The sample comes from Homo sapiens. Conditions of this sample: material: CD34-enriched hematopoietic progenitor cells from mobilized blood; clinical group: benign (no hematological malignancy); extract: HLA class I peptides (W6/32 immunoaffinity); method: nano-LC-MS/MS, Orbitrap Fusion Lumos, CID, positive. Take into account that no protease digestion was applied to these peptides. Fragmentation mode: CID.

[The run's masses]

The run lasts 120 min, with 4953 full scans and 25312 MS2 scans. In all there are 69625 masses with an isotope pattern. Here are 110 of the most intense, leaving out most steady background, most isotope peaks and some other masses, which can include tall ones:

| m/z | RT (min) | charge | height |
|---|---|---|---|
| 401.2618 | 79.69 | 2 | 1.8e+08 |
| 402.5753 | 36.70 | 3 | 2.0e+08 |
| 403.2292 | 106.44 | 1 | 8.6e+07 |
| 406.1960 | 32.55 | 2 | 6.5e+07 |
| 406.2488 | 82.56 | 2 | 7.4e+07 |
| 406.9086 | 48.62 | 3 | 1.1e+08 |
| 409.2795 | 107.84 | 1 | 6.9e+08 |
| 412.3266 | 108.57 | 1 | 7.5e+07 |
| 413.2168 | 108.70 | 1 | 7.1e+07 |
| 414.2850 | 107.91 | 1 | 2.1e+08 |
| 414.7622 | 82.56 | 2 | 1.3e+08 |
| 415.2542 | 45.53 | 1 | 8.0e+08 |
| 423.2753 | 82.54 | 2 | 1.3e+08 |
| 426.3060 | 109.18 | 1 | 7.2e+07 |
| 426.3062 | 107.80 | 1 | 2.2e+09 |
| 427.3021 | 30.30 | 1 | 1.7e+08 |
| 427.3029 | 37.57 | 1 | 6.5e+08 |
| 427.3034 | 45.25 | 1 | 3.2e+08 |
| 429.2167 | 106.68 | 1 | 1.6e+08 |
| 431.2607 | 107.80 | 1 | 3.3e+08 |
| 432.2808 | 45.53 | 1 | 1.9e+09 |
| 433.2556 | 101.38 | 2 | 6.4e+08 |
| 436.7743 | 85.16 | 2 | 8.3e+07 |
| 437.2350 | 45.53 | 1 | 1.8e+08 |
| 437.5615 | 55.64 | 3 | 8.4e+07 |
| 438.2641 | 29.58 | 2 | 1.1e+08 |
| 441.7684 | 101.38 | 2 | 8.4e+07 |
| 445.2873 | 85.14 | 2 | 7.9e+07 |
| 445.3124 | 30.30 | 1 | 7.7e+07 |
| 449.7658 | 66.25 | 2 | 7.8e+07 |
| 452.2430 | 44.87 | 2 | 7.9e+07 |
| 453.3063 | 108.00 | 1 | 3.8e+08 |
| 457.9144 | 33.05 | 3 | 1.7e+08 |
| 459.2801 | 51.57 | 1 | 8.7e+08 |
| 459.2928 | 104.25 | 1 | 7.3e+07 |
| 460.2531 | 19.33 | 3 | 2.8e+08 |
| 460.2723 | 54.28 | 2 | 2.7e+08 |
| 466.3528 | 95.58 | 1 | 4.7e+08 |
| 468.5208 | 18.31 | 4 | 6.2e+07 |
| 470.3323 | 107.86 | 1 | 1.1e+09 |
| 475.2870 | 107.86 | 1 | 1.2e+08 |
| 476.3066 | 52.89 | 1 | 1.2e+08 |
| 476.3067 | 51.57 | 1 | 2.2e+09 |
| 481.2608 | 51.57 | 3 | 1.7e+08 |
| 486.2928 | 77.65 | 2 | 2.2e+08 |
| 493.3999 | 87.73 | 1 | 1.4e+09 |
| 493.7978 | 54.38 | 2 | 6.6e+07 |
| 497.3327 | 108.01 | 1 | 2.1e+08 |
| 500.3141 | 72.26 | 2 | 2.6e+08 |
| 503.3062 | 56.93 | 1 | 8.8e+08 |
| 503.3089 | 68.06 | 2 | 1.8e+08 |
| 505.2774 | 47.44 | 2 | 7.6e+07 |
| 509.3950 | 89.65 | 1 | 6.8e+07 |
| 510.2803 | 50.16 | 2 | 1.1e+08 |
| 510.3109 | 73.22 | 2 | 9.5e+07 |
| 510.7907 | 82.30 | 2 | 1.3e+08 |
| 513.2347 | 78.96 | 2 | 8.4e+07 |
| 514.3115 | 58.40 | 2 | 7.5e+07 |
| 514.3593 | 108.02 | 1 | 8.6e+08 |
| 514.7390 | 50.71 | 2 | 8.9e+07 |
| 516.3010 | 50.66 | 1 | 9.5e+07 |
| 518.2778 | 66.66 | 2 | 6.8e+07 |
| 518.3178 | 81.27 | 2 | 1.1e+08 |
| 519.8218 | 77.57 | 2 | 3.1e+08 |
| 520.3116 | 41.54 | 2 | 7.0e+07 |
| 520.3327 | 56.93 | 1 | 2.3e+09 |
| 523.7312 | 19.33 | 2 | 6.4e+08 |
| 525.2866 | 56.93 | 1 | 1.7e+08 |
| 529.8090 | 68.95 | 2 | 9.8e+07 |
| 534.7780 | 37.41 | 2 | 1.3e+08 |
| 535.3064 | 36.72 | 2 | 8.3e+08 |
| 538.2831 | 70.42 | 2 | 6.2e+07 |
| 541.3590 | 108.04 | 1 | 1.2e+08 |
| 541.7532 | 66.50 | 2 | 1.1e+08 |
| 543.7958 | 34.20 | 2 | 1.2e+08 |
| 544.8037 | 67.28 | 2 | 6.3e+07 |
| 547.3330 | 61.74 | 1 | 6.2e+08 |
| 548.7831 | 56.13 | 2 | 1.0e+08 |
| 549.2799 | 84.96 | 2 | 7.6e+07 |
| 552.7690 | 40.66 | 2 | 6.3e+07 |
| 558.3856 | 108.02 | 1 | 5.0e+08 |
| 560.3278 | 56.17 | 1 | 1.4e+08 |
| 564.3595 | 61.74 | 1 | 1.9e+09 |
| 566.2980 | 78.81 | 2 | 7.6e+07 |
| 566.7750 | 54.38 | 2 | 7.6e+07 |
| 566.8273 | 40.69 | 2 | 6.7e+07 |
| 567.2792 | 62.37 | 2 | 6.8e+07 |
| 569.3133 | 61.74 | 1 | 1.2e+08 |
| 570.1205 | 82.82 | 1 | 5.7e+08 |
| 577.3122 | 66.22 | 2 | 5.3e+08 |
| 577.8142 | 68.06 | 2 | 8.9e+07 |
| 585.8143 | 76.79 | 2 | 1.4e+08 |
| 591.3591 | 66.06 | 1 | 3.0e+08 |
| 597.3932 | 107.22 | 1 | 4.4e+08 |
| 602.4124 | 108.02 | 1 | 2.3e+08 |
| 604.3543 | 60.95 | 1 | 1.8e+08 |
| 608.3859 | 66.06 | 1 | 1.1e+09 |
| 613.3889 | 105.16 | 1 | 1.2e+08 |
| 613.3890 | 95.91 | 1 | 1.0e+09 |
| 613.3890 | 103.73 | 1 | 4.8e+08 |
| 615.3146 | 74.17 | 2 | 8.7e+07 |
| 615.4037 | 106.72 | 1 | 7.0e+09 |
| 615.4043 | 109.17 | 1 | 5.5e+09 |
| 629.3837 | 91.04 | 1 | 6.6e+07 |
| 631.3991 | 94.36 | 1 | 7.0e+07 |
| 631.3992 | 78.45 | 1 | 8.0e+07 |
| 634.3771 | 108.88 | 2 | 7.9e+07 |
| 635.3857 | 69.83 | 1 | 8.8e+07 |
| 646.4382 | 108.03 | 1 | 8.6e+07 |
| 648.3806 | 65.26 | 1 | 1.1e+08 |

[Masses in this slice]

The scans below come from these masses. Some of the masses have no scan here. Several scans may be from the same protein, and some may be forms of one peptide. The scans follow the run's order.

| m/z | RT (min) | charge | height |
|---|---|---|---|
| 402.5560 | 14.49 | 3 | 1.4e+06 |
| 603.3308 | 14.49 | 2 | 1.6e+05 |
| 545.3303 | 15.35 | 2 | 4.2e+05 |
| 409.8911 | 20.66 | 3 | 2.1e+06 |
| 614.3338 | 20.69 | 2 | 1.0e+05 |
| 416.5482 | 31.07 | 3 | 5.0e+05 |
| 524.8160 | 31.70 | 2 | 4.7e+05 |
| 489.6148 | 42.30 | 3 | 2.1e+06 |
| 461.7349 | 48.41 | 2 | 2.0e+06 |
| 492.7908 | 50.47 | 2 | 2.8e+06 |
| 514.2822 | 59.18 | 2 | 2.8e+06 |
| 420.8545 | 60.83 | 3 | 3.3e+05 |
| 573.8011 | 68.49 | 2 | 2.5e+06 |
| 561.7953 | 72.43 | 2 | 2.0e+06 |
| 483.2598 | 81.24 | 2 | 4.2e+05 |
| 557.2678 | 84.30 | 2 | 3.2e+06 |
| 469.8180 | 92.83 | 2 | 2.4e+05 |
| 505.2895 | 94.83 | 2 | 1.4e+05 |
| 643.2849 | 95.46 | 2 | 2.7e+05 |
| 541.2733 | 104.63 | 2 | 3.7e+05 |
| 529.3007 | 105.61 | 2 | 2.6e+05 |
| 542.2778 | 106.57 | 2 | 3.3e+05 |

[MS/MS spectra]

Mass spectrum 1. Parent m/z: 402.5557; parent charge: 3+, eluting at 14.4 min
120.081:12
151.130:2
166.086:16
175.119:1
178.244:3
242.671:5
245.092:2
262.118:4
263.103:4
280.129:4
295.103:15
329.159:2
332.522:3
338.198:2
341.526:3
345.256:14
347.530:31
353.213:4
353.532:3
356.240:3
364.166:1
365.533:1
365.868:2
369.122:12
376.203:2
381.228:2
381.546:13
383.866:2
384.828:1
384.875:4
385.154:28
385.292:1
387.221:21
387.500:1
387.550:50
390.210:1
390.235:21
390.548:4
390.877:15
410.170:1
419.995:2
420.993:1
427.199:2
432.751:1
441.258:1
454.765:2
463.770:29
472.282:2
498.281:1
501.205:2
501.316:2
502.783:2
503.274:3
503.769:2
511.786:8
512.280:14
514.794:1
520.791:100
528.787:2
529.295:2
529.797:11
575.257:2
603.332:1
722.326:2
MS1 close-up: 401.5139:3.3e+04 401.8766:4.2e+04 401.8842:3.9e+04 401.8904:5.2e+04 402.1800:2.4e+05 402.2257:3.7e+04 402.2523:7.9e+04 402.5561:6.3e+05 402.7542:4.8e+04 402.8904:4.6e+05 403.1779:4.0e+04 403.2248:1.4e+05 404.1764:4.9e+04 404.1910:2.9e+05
Assigned peaks:
| m/z | ion |
|---|---|
| 166.086 | y1 +F |
| 280.129 | y2 +N |
| 427.199 | y3 +F |
| 722.326 | y6 +GTH |
| 356.240 | b3 +ARK |
| 242.671 | b4^2 +K |
| 390.235 | b7^2 +GTH |
| 463.770 | b8^2 +F |
| 520.791 | b9^2 +N |
| 262.118 | y2-H2O |
| 263.103 | y2-NH3 |
| 410.170 | y3-NH3 |
| 381.228 | b7-H2O^2 |
| 454.765 | b8-H2O^2 |
| 511.786 | b9-H2O^2 |
| 512.280 | b9-NH3^2 |
| 603.332 | prec^2 |
| 120.081 | immonium F |
Proposed sequence: ARKKGTHFNF (very strong)

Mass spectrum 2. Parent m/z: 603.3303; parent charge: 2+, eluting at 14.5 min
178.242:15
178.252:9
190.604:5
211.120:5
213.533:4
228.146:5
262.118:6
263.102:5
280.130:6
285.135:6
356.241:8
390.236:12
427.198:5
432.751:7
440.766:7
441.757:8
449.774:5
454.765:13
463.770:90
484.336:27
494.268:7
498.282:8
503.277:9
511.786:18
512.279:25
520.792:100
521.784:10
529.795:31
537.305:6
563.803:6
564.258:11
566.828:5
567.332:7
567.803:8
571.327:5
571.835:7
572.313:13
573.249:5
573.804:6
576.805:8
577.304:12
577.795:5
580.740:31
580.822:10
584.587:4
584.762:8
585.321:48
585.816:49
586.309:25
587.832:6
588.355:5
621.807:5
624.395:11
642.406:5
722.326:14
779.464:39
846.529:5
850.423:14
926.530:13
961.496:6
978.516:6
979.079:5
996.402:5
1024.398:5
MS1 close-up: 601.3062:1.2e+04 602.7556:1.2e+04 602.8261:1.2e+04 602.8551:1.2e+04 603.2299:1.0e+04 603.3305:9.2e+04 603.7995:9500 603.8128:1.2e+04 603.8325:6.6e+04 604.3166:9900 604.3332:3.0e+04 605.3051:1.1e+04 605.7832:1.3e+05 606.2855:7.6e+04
The same neutral mass as scan 1, in a different charge state and at about the same time. Shared peaks include that scan's b3, b7^2, b8^2, b9^2, y2, y3 and y6.
Assigned peaks:
| m/z | ion |
|---|---|
| 280.130 | y2 +NF |
| 427.198 | y3 +F |
| 564.258 | y4 +H |
| 722.326 | y6 +GT |
| 850.423 | y7 +K |
| 978.516 | y8 +K |
| 228.146 | b2 +AR |
| 356.241 | b3 +K |
| 484.336 | b4 +K |
| 642.406 | b6 +GT |
| 779.464 | b7 +H |
| 390.236 | b7^2 |
| 926.530 | b8 +F |
| 463.770 | b8^2 |
| 520.792 | b9^2 +N |
| 262.118 | y2-H2O |
| 263.102 | y2-NH3 |
| 961.496 | y8-NH3 |
| 211.120 | b2-NH3 |
| 624.395 | b6-H2O |
| 454.765 | b8-H2O^2 |
| 511.786 | b9-H2O^2 |
| 512.279 | b9-NH3^2 |
| 285.135 | internal HF |
Proposed sequence: ARKKGTHFNF (very strong)

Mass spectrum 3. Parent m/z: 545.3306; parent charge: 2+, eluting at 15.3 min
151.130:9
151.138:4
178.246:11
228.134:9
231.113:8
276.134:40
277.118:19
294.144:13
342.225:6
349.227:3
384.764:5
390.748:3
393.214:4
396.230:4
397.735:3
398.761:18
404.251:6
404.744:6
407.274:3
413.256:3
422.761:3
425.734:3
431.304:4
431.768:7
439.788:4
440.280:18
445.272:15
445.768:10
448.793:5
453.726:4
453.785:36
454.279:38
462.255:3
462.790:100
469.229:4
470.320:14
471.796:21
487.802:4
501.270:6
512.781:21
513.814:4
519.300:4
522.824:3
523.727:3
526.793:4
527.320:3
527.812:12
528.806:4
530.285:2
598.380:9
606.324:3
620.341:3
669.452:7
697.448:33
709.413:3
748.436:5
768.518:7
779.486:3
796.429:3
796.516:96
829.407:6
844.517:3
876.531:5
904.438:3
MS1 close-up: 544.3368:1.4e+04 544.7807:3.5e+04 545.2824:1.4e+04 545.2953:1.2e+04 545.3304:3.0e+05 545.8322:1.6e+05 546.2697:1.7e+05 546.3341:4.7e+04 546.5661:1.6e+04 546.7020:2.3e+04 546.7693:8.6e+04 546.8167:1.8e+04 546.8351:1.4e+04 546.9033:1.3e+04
Assigned peaks:
| m/z | ion |
|---|---|
| 294.144 | y2 +QF |
| 393.214 | y3 +V |
| 620.341 | y5 +QV |
| 748.436 | y6 +K |
| 876.531 | y7 +K |
| 342.225 | b3 +GRK |
| 470.320 | b4 +K |
| 598.380 | b5 +Q |
| 697.448 | b6 +V |
| 349.227 | b6^2 |
| 796.516 | b7 +V |
| 398.761 | b7^2 |
| 462.790 | b8^2 +Q |
| 276.134 | y2-H2O |
| 277.118 | y2-NH3 |
| 779.486 | b7-NH3 |
| 453.785 | b8-H2O^2 |
| 454.279 | b8-NH3^2 |
| 669.452 | a6 |
| 768.518 | a7 |
| 228.134 | internal QV |
Proposed sequence: GRKKQVVQF (very strong)

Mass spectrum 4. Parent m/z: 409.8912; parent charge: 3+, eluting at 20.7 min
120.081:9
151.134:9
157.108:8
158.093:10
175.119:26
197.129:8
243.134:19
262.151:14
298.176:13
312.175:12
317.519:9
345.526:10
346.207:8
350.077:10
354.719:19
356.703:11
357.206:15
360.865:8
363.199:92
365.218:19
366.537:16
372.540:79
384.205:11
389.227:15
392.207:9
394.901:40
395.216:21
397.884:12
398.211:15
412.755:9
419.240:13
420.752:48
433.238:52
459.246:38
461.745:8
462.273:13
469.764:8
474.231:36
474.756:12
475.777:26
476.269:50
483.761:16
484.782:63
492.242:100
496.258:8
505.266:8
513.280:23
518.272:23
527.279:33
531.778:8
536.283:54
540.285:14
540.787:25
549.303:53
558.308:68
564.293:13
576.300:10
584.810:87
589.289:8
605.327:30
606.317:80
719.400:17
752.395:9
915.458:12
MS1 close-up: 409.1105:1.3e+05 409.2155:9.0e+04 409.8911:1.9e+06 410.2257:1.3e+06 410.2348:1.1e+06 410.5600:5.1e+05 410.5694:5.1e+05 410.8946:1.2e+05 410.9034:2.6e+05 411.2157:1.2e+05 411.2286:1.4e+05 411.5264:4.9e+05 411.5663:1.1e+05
Assigned peaks:
| m/z | ion |
|---|---|
| 175.119 | y1 +R |
| 262.151 | y2 +S |
| 363.199 | y3 +T |
| 492.242 | y4 +E |
| 605.327 | y5 +L |
| 752.395 | y6 +F |
| 915.458 | y7 +Y |
| 536.283 | y8^2 +R |
| 157.108 | b2^2 +RR |
| 476.269 | b3 +Y |
| 312.175 | b4^2 +F |
| 433.238 | b6^2 +LE |
| 483.761 | b7^2 +T |
| 527.279 | b8^2 +S |
| 158.093 | y1-NH3 |
| 474.231 | y4-H2O |
| 459.246 | b3-NH3 |
| 606.317 | b4-NH3 |
| 719.400 | b5-NH3 |
| 474.756 | b7-H2O^2 |
| 518.272 | b8-H2O^2 |
| 243.134 | internal LE |
| 120.081 | immonium F |
Proposed sequence: RRYFLETSR (very strong)

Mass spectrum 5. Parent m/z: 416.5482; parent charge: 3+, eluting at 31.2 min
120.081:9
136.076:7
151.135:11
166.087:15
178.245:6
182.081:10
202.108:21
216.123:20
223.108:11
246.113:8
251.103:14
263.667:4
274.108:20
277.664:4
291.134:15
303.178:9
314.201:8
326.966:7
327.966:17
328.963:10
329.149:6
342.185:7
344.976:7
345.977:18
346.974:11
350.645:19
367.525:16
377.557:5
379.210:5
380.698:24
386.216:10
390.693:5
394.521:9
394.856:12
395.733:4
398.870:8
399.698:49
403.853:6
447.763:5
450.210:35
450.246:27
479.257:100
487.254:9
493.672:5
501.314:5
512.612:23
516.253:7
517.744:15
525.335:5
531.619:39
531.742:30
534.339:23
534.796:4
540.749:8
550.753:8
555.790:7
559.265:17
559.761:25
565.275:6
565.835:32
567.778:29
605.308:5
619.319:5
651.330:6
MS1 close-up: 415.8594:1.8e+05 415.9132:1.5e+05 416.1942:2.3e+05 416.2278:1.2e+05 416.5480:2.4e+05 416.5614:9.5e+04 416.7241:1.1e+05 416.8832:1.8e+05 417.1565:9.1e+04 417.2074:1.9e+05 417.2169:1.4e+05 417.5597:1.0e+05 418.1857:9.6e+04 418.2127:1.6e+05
Assigned peaks:
| m/z | ion |
|---|---|
| 166.087 | y1 +F |
| 450.246 | y3 +QR |
| 565.275 | y4 +D |
| 555.790 | y8^2 |
| 277.664 | b4^2 |
| 342.185 | b5^2 +E |
| 399.698 | b6^2 +D |
| 390.693 | b6-H2O^2 |
| 120.081 | immonium F |
Proposed sequence: HRLFEDQRF (strong)

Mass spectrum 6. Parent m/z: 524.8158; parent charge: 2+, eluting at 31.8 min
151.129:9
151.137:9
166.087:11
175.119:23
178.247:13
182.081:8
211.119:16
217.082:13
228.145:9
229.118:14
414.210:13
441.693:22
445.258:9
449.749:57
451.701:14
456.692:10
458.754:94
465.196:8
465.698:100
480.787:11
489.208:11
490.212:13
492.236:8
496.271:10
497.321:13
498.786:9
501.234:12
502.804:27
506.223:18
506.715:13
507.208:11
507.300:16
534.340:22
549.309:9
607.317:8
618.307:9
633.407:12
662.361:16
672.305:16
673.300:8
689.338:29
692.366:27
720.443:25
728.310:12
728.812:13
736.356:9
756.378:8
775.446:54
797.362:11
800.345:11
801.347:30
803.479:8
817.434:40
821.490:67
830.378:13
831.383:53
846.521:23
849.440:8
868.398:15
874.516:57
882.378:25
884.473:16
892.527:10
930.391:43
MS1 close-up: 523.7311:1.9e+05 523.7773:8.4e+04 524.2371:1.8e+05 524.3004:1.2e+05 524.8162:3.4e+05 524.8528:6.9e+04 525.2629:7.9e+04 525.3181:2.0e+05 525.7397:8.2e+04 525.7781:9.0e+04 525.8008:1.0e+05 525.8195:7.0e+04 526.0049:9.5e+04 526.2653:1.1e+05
Assigned peaks:
| m/z | ion |
|---|---|
| 175.119 | y1 +R |
| 534.340 | y4 +FLV |
| 633.407 | y5 +V |
| 720.443 | y6 +S |
| 821.490 | y7 +T |
| 228.145 | b2 +AR |
| 662.361 | b6 |
| 775.446 | b7 +L |
| 874.516 | b8 +V |
| 803.479 | y7-H2O |
| 480.787 | y8-NH3^2 |
| 211.119 | b2-NH3 |
| 846.521 | a8 |
Proposed sequence: ARTSVFLVR (very strong)

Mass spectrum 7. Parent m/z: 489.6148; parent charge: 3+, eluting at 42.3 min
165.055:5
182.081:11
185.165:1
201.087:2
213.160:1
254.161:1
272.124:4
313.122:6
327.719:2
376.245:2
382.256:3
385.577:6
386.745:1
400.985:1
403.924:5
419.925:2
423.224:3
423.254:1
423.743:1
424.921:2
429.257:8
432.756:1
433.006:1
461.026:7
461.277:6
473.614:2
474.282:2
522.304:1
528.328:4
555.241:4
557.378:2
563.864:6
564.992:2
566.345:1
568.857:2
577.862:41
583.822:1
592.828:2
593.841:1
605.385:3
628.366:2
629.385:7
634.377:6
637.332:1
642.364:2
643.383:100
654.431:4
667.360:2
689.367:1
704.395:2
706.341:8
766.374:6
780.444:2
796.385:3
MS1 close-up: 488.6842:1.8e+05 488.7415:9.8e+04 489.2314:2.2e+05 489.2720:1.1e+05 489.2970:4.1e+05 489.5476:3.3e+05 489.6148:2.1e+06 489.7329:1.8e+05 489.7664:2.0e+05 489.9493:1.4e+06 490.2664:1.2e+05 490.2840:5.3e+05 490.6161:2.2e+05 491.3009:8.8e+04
Assigned peaks:
| m/z | ion |
|---|---|
| 182.081 | y1 +Y |
| 313.122 | y2 +M |
| 667.360 | y5 +RVV |
| 780.444 | y6 +I |
| 254.161 | b2 +RP |
| 382.256 | b3 +K |
| 528.328 | b9^2 |
| 577.862 | b10^2 +V |
| 643.383 | b11^2 +M |
| 568.857 | b10-H2O^2 |
| 634.377 | b11-H2O^2 |
| 474.282 | internal GFIR |
Proposed sequence: RPKTGFIRVVMY (very strong)

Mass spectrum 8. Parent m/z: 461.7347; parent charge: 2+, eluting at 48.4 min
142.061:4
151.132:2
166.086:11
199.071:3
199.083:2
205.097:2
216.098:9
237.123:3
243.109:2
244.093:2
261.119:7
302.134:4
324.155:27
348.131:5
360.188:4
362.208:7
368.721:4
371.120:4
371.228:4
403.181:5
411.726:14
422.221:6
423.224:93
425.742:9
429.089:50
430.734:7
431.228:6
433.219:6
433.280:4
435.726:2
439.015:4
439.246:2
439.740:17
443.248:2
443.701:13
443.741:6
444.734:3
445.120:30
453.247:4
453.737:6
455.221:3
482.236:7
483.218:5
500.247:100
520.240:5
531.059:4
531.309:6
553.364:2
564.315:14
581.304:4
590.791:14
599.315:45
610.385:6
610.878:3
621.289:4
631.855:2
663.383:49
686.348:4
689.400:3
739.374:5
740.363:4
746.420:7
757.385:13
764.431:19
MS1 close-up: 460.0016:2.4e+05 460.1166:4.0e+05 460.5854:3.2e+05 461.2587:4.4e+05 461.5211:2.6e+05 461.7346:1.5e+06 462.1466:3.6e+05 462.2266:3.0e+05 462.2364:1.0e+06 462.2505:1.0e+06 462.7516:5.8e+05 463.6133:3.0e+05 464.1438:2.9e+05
Assigned peaks:
| m/z | ion |
|---|---|
| 166.086 | y1 +F |
| 237.123 | y2 +A |
| 324.155 | y3 +S |
| 423.224 | y4 +V |
| 216.098 | b2 +NT |
| 500.247 | b5 +QGV |
| 599.315 | b6 +V |
| 686.348 | b7 +S |
| 757.385 | b8 +A |
| 199.071 | b2-NH3 |
| 482.236 | b5-H2O |
| 483.218 | b5-NH3 |
| 581.304 | b6-H2O |
| 739.374 | b8-H2O |
| 740.363 | b8-NH3 |
Proposed sequence: NTQGVVSAF (strong)

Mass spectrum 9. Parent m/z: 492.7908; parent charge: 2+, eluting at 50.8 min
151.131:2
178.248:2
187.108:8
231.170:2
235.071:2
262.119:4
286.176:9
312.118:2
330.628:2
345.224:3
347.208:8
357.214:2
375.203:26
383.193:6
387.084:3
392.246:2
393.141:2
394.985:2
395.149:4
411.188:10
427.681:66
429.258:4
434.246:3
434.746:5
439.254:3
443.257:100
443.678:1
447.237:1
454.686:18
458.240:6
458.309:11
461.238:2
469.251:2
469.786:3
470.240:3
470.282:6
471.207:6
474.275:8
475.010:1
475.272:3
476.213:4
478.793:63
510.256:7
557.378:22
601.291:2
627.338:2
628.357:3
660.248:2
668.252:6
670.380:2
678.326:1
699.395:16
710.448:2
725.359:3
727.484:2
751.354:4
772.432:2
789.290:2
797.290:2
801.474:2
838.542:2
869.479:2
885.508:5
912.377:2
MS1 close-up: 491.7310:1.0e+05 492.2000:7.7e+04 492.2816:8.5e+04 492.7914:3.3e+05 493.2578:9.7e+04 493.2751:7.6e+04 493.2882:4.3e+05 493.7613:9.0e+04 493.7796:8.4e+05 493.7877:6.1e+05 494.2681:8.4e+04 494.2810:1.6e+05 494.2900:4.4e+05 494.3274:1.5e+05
Assigned peaks: no assignments
Proposed sequence: unassigned

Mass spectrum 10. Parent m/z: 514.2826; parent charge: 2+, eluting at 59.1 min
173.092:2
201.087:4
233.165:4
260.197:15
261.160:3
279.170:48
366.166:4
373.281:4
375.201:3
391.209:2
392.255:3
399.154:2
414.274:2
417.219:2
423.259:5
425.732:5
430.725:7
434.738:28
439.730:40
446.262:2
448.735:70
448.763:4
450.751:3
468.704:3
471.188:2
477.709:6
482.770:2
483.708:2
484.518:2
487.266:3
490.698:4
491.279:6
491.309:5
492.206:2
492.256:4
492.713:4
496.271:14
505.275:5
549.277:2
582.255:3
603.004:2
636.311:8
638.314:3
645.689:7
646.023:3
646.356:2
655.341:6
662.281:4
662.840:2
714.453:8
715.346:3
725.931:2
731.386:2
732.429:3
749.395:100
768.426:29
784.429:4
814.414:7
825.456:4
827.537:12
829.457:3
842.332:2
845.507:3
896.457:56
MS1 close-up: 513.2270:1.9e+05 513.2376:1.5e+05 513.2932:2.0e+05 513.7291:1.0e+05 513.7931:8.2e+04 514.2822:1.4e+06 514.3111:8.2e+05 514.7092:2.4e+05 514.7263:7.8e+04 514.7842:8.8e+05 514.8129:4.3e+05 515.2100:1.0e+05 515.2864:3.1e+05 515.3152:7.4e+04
Assigned peaks:
| m/z | ion |
|---|---|
| 279.170 | y2 +FI |
| 392.255 | y3 +I |
| 784.429 | y7 |
| 391.209 | b3 +SRF |
| 492.256 | b4 +T |
| 549.277 | b5 +G |
| 636.311 | b6 +S |
| 749.395 | b7 +I |
| 375.201 | b7^2 |
| 896.457 | b8 +F |
| 448.735 | b8^2 |
| 261.160 | y2-H2O |
| 731.386 | b7-H2O |
| 439.730 | b8-H2O^2 |
| 505.275 | prec-H2O^2 |
Proposed sequence: SRFTGSIFI (very strong)
Likely also present: AEINNIIKI [z=2] - b2 201.087, y2 260.197, y3 373.281, b6 655.341, y6 714.453, b7 768.426, y7 827.537

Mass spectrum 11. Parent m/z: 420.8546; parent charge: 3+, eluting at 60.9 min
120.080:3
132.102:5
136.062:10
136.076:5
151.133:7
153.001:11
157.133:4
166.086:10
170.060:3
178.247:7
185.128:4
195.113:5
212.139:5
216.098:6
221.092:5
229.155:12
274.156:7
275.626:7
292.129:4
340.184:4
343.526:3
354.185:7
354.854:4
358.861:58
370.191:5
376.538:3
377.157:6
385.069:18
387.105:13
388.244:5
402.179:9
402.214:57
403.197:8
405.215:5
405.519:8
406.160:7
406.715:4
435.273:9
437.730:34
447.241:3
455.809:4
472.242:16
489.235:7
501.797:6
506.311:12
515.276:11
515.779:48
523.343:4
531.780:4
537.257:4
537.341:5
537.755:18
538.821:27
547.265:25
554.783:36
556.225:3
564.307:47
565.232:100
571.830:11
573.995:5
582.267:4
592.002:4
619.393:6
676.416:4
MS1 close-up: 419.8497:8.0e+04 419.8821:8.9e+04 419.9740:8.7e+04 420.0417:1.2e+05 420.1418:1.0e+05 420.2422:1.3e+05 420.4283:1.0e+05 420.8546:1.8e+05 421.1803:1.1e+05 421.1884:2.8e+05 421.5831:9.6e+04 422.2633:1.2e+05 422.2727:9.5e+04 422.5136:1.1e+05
Assigned peaks: no assignments
Proposed sequence: unidentified

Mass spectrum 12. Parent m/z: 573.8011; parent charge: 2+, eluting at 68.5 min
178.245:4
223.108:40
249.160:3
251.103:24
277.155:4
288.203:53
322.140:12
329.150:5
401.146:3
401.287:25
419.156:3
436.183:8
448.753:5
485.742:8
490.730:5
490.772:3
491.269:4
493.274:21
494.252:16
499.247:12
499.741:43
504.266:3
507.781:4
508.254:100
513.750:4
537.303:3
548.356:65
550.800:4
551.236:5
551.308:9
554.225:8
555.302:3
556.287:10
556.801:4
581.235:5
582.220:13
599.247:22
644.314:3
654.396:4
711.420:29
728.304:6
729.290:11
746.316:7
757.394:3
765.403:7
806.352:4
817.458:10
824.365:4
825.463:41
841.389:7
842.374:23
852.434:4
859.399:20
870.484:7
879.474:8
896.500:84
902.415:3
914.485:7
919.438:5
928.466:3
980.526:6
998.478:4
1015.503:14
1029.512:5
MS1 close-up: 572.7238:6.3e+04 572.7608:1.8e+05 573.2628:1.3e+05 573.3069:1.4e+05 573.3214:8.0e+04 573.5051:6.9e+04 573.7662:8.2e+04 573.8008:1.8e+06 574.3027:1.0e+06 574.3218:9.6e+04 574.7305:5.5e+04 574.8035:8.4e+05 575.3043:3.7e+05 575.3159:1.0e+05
Assigned peaks:
| m/z | ion |
|---|---|
| 288.203 | y2 +RL |
| 401.287 | y3 +I |
| 548.356 | y4 +F |
| 711.420 | y5 +Y |
| 825.463 | y6 +N |
| 896.500 | y7 +A |
| 448.753 | y7^2 |
| 251.103 | b2 +SY |
| 322.140 | b3 +A |
| 436.183 | b4 +N |
| 599.247 | b5 +Y |
| 746.316 | b6 +F |
| 859.399 | b7 +I |
| 1015.503 | b8 +R |
| 508.254 | b8^2 |
| 879.474 | y7-NH3 |
| 419.156 | b4-NH3 |
| 581.235 | b5-H2O |
| 582.220 | b5-NH3 |
| 728.304 | b6-H2O |
| 729.290 | b6-NH3 |
| 841.389 | b7-H2O |
| 842.374 | b7-NH3 |
| 998.478 | b8-NH3 |
| 499.247 | b8-H2O^2 |
| 499.741 | b8-NH3^2 |
| 223.108 | a2 |
Proposed sequence: SYANYFIRL (very strong)

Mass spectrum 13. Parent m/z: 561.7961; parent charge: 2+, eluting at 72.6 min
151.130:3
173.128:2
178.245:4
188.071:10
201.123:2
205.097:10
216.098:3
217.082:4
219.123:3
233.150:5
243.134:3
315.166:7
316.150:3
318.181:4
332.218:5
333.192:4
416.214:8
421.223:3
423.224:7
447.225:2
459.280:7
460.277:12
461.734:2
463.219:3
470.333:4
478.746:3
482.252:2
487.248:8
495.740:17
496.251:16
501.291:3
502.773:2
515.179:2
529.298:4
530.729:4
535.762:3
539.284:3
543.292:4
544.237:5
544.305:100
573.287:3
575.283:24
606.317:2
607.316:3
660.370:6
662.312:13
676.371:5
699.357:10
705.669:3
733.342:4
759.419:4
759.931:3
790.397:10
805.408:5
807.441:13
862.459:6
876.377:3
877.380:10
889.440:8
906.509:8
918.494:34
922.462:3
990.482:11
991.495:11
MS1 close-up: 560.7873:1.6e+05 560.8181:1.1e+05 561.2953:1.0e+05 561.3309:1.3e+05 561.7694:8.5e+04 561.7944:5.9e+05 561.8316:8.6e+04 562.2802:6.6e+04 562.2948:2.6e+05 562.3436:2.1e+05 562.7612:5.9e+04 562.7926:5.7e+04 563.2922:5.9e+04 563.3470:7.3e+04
Assigned peaks:
| m/z | ion |
|---|---|
| 205.097 | y1 +W |
| 333.192 | y2 +K |
| 660.370 | y5 +VDL |
| 807.441 | y6 +F |
| 906.509 | y7 +V |
| 217.082 | b2 +SE |
| 316.150 | b3 +V |
| 463.219 | b4 +F |
| 790.397 | b7 +VDL |
| 918.494 | b8 +K |
| 543.292 | y4-H2O |
Proposed sequence: SEVFVDLKW (very strong)

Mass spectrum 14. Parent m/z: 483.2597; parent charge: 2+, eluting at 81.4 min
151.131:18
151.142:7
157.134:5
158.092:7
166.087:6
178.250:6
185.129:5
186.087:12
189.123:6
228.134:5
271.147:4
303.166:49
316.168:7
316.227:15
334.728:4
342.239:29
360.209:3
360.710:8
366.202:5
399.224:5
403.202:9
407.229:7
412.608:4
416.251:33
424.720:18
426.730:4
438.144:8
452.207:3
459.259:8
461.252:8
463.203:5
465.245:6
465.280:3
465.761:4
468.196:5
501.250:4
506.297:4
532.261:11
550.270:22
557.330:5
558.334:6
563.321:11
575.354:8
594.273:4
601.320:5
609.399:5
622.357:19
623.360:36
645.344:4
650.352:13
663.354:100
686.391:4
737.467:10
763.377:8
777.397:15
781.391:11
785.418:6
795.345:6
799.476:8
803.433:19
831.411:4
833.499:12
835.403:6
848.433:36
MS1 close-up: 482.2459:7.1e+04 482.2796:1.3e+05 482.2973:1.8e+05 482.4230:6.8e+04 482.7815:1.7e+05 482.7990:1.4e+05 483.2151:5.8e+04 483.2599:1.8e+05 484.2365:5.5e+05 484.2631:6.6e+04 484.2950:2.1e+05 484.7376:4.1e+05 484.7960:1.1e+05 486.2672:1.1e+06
Assigned peaks:
| m/z | ion |
|---|---|
| 189.123 | y2 +AV |
| 303.166 | y3 +N |
| 416.251 | y4 +I |
| 563.321 | y5 +F |
| 650.352 | y6 +S |
| 781.391 | y7 +M |
| 185.129 | b2 +AI |
| 316.168 | b3 +M |
| 403.202 | b4 +S |
| 550.270 | b5 +F |
| 663.354 | b6 +I |
| 777.397 | b7 +N |
| 848.433 | b8 +A |
| 399.224 | y4-NH3 |
| 763.377 | y7-H2O |
| 532.261 | b5-H2O |
| 645.344 | b6-H2O |
| 831.411 | b8-NH3 |
| 157.134 | a2 |
| 158.092 | internal NA-CO |
| 186.087 | internal NA |
| 228.134 | internal IN |
Proposed sequence: AIMSFINAV (very strong)

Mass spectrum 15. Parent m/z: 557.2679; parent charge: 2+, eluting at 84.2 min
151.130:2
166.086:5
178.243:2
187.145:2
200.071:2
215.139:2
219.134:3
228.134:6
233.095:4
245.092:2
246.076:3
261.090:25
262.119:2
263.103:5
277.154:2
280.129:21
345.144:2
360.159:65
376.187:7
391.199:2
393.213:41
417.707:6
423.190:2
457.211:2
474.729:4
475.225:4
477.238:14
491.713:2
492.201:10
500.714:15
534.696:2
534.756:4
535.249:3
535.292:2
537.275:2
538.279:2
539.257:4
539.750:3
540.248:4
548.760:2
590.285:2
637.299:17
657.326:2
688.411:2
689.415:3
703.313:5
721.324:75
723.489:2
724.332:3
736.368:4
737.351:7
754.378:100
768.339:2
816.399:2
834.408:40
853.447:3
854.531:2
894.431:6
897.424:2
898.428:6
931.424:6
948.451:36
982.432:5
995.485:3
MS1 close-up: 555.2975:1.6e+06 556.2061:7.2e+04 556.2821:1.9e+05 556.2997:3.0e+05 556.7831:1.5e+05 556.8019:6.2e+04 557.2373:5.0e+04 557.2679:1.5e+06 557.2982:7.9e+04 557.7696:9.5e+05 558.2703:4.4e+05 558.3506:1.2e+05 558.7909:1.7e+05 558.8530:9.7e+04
Assigned peaks:
| m/z | ion |
|---|---|
| 166.086 | y1 +F |
| 280.129 | y2 +N |
| 393.213 | y3 +L |
| 657.326 | y5 +TY |
| 754.378 | y6 +P |
| 853.447 | y7 +V |
| 261.090 | b2 +ME |
| 360.159 | b3 +V |
| 457.211 | b4 +P |
| 721.324 | b6 +TY |
| 834.408 | b7 +L |
| 948.451 | b8 +N |
| 262.119 | y2-H2O |
| 263.103 | y2-NH3 |
| 376.187 | y3-NH3 |
| 736.368 | y6-H2O |
| 737.351 | y6-NH3 |
| 540.248 | b5-H2O |
| 703.313 | b6-H2O |
| 816.399 | b7-H2O |
| 931.424 | b8-NH3 |
| 233.095 | a2 |
| 548.760 | prec-NH3^2 |
| 228.134 | internal LN |
| 277.154 | internal YL |
| 391.199 | internal YLN |
Proposed sequence: MEVPTYLNF (very strong)
Likely also present: TYPAGFMDVI [z=2] - y4 477.238, b6 637.299, b7 768.339, b9 982.432

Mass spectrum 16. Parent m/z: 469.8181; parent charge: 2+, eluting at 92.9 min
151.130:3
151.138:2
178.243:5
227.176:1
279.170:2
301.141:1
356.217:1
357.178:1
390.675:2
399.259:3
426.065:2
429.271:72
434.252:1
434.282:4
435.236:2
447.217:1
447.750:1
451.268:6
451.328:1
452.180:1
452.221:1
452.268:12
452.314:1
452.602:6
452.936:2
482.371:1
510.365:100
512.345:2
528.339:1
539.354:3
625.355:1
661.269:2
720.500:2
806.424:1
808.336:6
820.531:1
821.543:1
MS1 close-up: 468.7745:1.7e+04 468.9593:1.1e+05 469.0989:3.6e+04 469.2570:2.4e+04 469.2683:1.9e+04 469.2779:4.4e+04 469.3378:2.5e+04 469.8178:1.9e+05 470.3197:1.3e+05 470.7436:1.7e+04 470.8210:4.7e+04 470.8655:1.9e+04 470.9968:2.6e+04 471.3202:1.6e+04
Assigned peaks:
| m/z | ion |
|---|---|
| 429.271 | y4 |
| 528.339 | y5 +V |
| 227.176 | b2 +LL |
| 510.365 | b5 +LAV |
| 720.500 | b7 +PI |
| 821.543 | b8 +T |
| 482.371 | a5 |
Proposed sequence: LLLAVPITV (very strong)

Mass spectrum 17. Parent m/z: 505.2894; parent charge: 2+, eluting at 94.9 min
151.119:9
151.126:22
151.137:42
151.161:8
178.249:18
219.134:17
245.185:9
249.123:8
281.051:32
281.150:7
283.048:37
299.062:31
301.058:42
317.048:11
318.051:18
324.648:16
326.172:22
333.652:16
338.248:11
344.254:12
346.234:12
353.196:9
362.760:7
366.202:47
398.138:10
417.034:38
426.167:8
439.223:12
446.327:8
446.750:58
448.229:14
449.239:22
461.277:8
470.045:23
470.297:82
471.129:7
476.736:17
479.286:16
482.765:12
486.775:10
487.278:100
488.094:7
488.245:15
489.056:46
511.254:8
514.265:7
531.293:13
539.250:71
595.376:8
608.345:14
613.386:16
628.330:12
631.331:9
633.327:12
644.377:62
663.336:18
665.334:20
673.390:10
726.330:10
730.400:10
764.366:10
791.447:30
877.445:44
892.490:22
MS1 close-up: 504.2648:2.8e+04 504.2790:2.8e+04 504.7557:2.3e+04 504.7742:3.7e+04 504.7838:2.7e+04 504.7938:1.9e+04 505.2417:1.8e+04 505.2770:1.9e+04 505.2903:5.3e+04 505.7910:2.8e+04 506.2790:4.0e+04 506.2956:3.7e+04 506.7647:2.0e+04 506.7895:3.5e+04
Assigned peaks:
| m/z | ion |
|---|---|
| 219.134 | y2 +TV |
| 366.202 | y3 +F |
| 479.286 | y4 +L |
| 531.293 | b5 |
| 644.377 | b6 +L |
| 791.447 | b7 +F |
| 892.490 | b8 +T |
| 461.277 | y4-H2O |
| 608.345 | y5-H2O |
| 514.265 | b5-NH3 |
Proposed sequence: QIAAFLFTV (very strong)

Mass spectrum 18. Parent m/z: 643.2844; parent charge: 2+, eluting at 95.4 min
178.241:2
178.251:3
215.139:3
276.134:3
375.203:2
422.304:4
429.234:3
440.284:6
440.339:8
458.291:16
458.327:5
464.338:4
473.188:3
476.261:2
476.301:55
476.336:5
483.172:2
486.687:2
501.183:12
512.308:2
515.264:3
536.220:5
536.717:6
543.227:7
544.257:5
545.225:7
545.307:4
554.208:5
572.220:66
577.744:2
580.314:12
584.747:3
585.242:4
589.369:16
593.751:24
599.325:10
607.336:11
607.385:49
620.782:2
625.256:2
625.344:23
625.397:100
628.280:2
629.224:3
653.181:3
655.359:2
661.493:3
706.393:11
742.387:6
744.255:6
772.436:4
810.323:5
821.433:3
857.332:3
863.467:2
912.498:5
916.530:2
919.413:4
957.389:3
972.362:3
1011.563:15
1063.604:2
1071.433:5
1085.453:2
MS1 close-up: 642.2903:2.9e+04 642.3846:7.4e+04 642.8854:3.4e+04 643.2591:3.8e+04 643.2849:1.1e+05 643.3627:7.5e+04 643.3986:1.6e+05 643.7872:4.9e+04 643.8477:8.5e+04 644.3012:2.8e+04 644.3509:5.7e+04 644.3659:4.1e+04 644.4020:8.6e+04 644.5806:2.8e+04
Assigned peaks: no assignments
Proposed sequence: no reliable match

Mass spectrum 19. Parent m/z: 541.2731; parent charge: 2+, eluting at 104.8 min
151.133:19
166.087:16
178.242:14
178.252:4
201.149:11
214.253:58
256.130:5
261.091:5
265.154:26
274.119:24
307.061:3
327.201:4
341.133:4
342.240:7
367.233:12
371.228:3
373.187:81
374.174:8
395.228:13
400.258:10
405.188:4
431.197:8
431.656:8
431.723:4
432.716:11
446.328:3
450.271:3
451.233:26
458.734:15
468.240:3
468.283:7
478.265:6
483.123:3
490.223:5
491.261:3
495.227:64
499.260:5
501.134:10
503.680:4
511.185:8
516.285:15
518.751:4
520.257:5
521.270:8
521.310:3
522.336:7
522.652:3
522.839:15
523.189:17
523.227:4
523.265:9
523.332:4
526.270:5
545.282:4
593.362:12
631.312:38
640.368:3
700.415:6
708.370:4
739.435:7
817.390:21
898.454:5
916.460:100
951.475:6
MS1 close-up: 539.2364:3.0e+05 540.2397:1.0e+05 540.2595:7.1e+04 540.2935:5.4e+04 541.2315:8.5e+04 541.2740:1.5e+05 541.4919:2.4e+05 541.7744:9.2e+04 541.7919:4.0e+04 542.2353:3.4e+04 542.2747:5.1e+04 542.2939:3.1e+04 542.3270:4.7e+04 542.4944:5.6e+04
Assigned peaks:
| m/z | ion |
|---|---|
| 166.087 | y1 +F |
| 265.154 | y2 +V |
| 451.233 | y3 +W |
| 708.370 | y6 +GLS |
| 261.091 | b2 +ME |
| 374.174 | b3 +L |
| 431.197 | b4 +G |
| 631.312 | b6 +LS |
| 817.390 | b7 +W |
| 916.460 | b8 +V |
| 520.257 | y4-H2O |
| 526.270 | b5-H2O |
| 898.454 | b8-H2O |
| 371.228 | internal LGLS |
| 373.187 | internal SWV |
Proposed sequence: MELGLSWVF (very strong)

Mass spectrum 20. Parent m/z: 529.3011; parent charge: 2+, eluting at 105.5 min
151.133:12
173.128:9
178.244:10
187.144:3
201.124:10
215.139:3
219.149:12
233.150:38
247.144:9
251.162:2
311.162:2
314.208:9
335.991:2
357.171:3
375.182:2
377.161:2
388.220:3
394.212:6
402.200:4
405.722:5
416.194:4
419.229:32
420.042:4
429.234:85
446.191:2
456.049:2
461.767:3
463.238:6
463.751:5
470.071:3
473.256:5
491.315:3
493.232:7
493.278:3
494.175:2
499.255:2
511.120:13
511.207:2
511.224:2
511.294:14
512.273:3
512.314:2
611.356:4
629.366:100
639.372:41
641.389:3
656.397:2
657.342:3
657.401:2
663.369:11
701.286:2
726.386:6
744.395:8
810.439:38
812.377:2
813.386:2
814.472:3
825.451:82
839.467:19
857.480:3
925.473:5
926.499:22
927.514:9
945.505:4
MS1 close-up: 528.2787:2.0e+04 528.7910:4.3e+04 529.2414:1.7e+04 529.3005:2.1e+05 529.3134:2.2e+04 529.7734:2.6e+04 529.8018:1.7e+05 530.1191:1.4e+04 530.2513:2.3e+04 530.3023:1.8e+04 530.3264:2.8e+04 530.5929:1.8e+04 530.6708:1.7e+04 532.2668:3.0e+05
Assigned peaks:
| m/z | ion |
|---|---|
| 233.150 | y2 +TL |
| 419.229 | y3 +W |
| 629.366 | y5 +PL |
| 744.395 | y6 +D |
| 857.480 | y7 +L |
| 201.124 | b2 +SL |
| 314.208 | b3 +L |
| 429.234 | b4 +D |
| 639.372 | b6 +PL |
| 825.451 | b7 +W |
| 926.499 | b8 +T |
| 215.139 | y2-H2O |
| 611.356 | y5-H2O |
| 726.386 | y6-H2O |
| 839.467 | y7-H2O |
| 173.128 | a2 |
Proposed sequence: SLLDPLWTL (very strong)

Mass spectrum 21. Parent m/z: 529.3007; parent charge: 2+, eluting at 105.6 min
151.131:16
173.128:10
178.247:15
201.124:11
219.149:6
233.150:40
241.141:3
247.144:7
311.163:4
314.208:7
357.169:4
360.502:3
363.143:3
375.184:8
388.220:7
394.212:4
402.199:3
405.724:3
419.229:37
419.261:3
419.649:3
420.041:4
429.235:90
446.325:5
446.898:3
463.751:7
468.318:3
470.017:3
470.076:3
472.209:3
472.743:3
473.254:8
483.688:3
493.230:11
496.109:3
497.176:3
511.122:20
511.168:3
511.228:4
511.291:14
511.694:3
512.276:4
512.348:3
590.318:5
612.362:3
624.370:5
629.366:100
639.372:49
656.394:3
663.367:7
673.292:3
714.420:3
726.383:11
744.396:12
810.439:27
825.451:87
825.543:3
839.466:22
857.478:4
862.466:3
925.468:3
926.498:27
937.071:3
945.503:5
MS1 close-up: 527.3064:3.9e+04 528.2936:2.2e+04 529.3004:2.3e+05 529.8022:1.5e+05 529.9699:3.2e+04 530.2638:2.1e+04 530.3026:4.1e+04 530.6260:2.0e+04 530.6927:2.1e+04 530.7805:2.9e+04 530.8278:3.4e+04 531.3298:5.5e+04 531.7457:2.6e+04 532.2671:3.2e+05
Same precursor as scan 20 and at about the same time. Shared peaks include scan 20's b6, b7, b8, y2, y3, y5, y6 and y7.
Assigned peaks:
| m/z | ion |
|---|---|
| 233.150 | y2 +TL |
| 419.229 | y3 +W |
| 629.366 | y5 +PL |
| 744.396 | y6 +D |
| 857.478 | y7 +L |
| 201.124 | b2 +SL |
| 314.208 | b3 +L |
| 429.235 | b4 +D |
| 639.372 | b6 +PL |
| 825.451 | b7 +W |
| 926.498 | b8 +T |
| 726.383 | y6-H2O |
| 839.466 | y7-H2O |
| 173.128 | a2 |
Proposed sequence: SLLDPLWTL (very strong)

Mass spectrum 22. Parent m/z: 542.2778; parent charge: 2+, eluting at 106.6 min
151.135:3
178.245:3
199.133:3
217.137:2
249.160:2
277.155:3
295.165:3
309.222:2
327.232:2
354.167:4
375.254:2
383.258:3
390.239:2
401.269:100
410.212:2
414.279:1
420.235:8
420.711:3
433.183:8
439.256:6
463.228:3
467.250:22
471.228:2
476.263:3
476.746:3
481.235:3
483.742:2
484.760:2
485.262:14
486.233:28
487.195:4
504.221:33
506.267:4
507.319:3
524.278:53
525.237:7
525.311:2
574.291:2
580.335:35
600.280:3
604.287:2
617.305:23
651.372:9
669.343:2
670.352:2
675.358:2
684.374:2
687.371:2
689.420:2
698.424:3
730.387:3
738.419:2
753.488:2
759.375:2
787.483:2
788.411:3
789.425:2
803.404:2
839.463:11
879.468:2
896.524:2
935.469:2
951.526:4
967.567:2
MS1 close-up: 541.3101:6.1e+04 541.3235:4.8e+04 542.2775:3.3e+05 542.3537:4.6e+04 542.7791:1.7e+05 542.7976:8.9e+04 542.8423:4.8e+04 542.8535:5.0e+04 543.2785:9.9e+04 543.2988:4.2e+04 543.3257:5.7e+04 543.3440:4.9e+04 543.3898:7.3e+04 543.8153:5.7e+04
Assigned peaks:
| m/z | ion |
|---|---|
| 433.183 | y3 +NNW |
| 504.221 | y4 +A |
| 617.305 | y5 +L |
| 730.387 | y6 +L |
| 354.167 | b3 +[-17.0265]-QEL |
| 467.250 | b4 +L |
| 580.335 | b5 +L |
| 651.372 | b6 +A |
| 487.195 | y4-NH3 |
| 600.280 | y5-NH3 |
| 439.256 | a4 |
Proposed sequence: [-17.0265]-QELLLANNW (very strong)

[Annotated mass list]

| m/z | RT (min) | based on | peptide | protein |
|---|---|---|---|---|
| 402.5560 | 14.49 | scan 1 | ARKKGTHFNF | SAP18 |
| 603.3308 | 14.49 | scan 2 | ARKKGTHFNF | SAP18 |
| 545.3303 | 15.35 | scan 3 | GRKKQVVQF | CRYZL1 |
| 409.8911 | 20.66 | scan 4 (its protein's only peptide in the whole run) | RRYFLETSR | ABCC4 (rests on one peptide) |
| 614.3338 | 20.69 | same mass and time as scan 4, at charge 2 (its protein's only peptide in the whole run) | RRYFLETSR | ABCC4 (rests on one peptide) |
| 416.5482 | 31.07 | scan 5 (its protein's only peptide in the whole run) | HRLFEDQRF | OBI1 (rests on one peptide) |
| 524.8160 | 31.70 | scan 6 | ARTSVFLVR | GEMIN5 |
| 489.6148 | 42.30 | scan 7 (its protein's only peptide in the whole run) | RPKTGFIRVVMY | THBS1 (rests on one peptide) |
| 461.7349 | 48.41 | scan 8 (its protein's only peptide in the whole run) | NTQGVVSAF | ATP5PO (rests on one peptide) |
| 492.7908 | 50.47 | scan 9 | unknown | - |
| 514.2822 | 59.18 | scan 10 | SRFTGSIFI | XRN1 |
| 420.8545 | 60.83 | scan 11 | unknown | - |
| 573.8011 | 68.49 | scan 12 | SYANYFIRL | BARGIN (or a close relative) |
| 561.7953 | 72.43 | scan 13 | SEVFVDLKW | XRN1 |
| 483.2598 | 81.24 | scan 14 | AIMSFINAV | DAAM1 (or a close relative) |
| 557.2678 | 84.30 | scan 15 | MEVPTYLNF | LAPTM5 |
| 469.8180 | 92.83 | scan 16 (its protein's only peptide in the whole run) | LLLAVPITV | LTB (rests on one peptide) |
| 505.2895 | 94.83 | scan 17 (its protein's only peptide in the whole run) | QIAAFLFTV | SMG9 (rests on one peptide) |
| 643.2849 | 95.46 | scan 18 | unknown | - |
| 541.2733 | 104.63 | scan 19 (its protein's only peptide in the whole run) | MELGLSWVF | IGHV3-7 (or a close relative) (rests on one peptide) |
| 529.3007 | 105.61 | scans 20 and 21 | SLLDPLWTL | PTPN23 |
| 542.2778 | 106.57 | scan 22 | [-17.0265]-QELLLANNW | GEMIN5 |

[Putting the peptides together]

- Scans 6 and 22: 2 peptides of Gem-associated protein 5 (GEMIN5, Q8TEQ6). These scans cover residues 32-40 and 1093-1101 of its 1508 residues.
- Scans 10 and 13: 2 peptides of 5'-3' exoribonuclease 1 (XRN1, Q8IZH2). These scans cover residues 352-360 and 929-937 of its 1706 residues.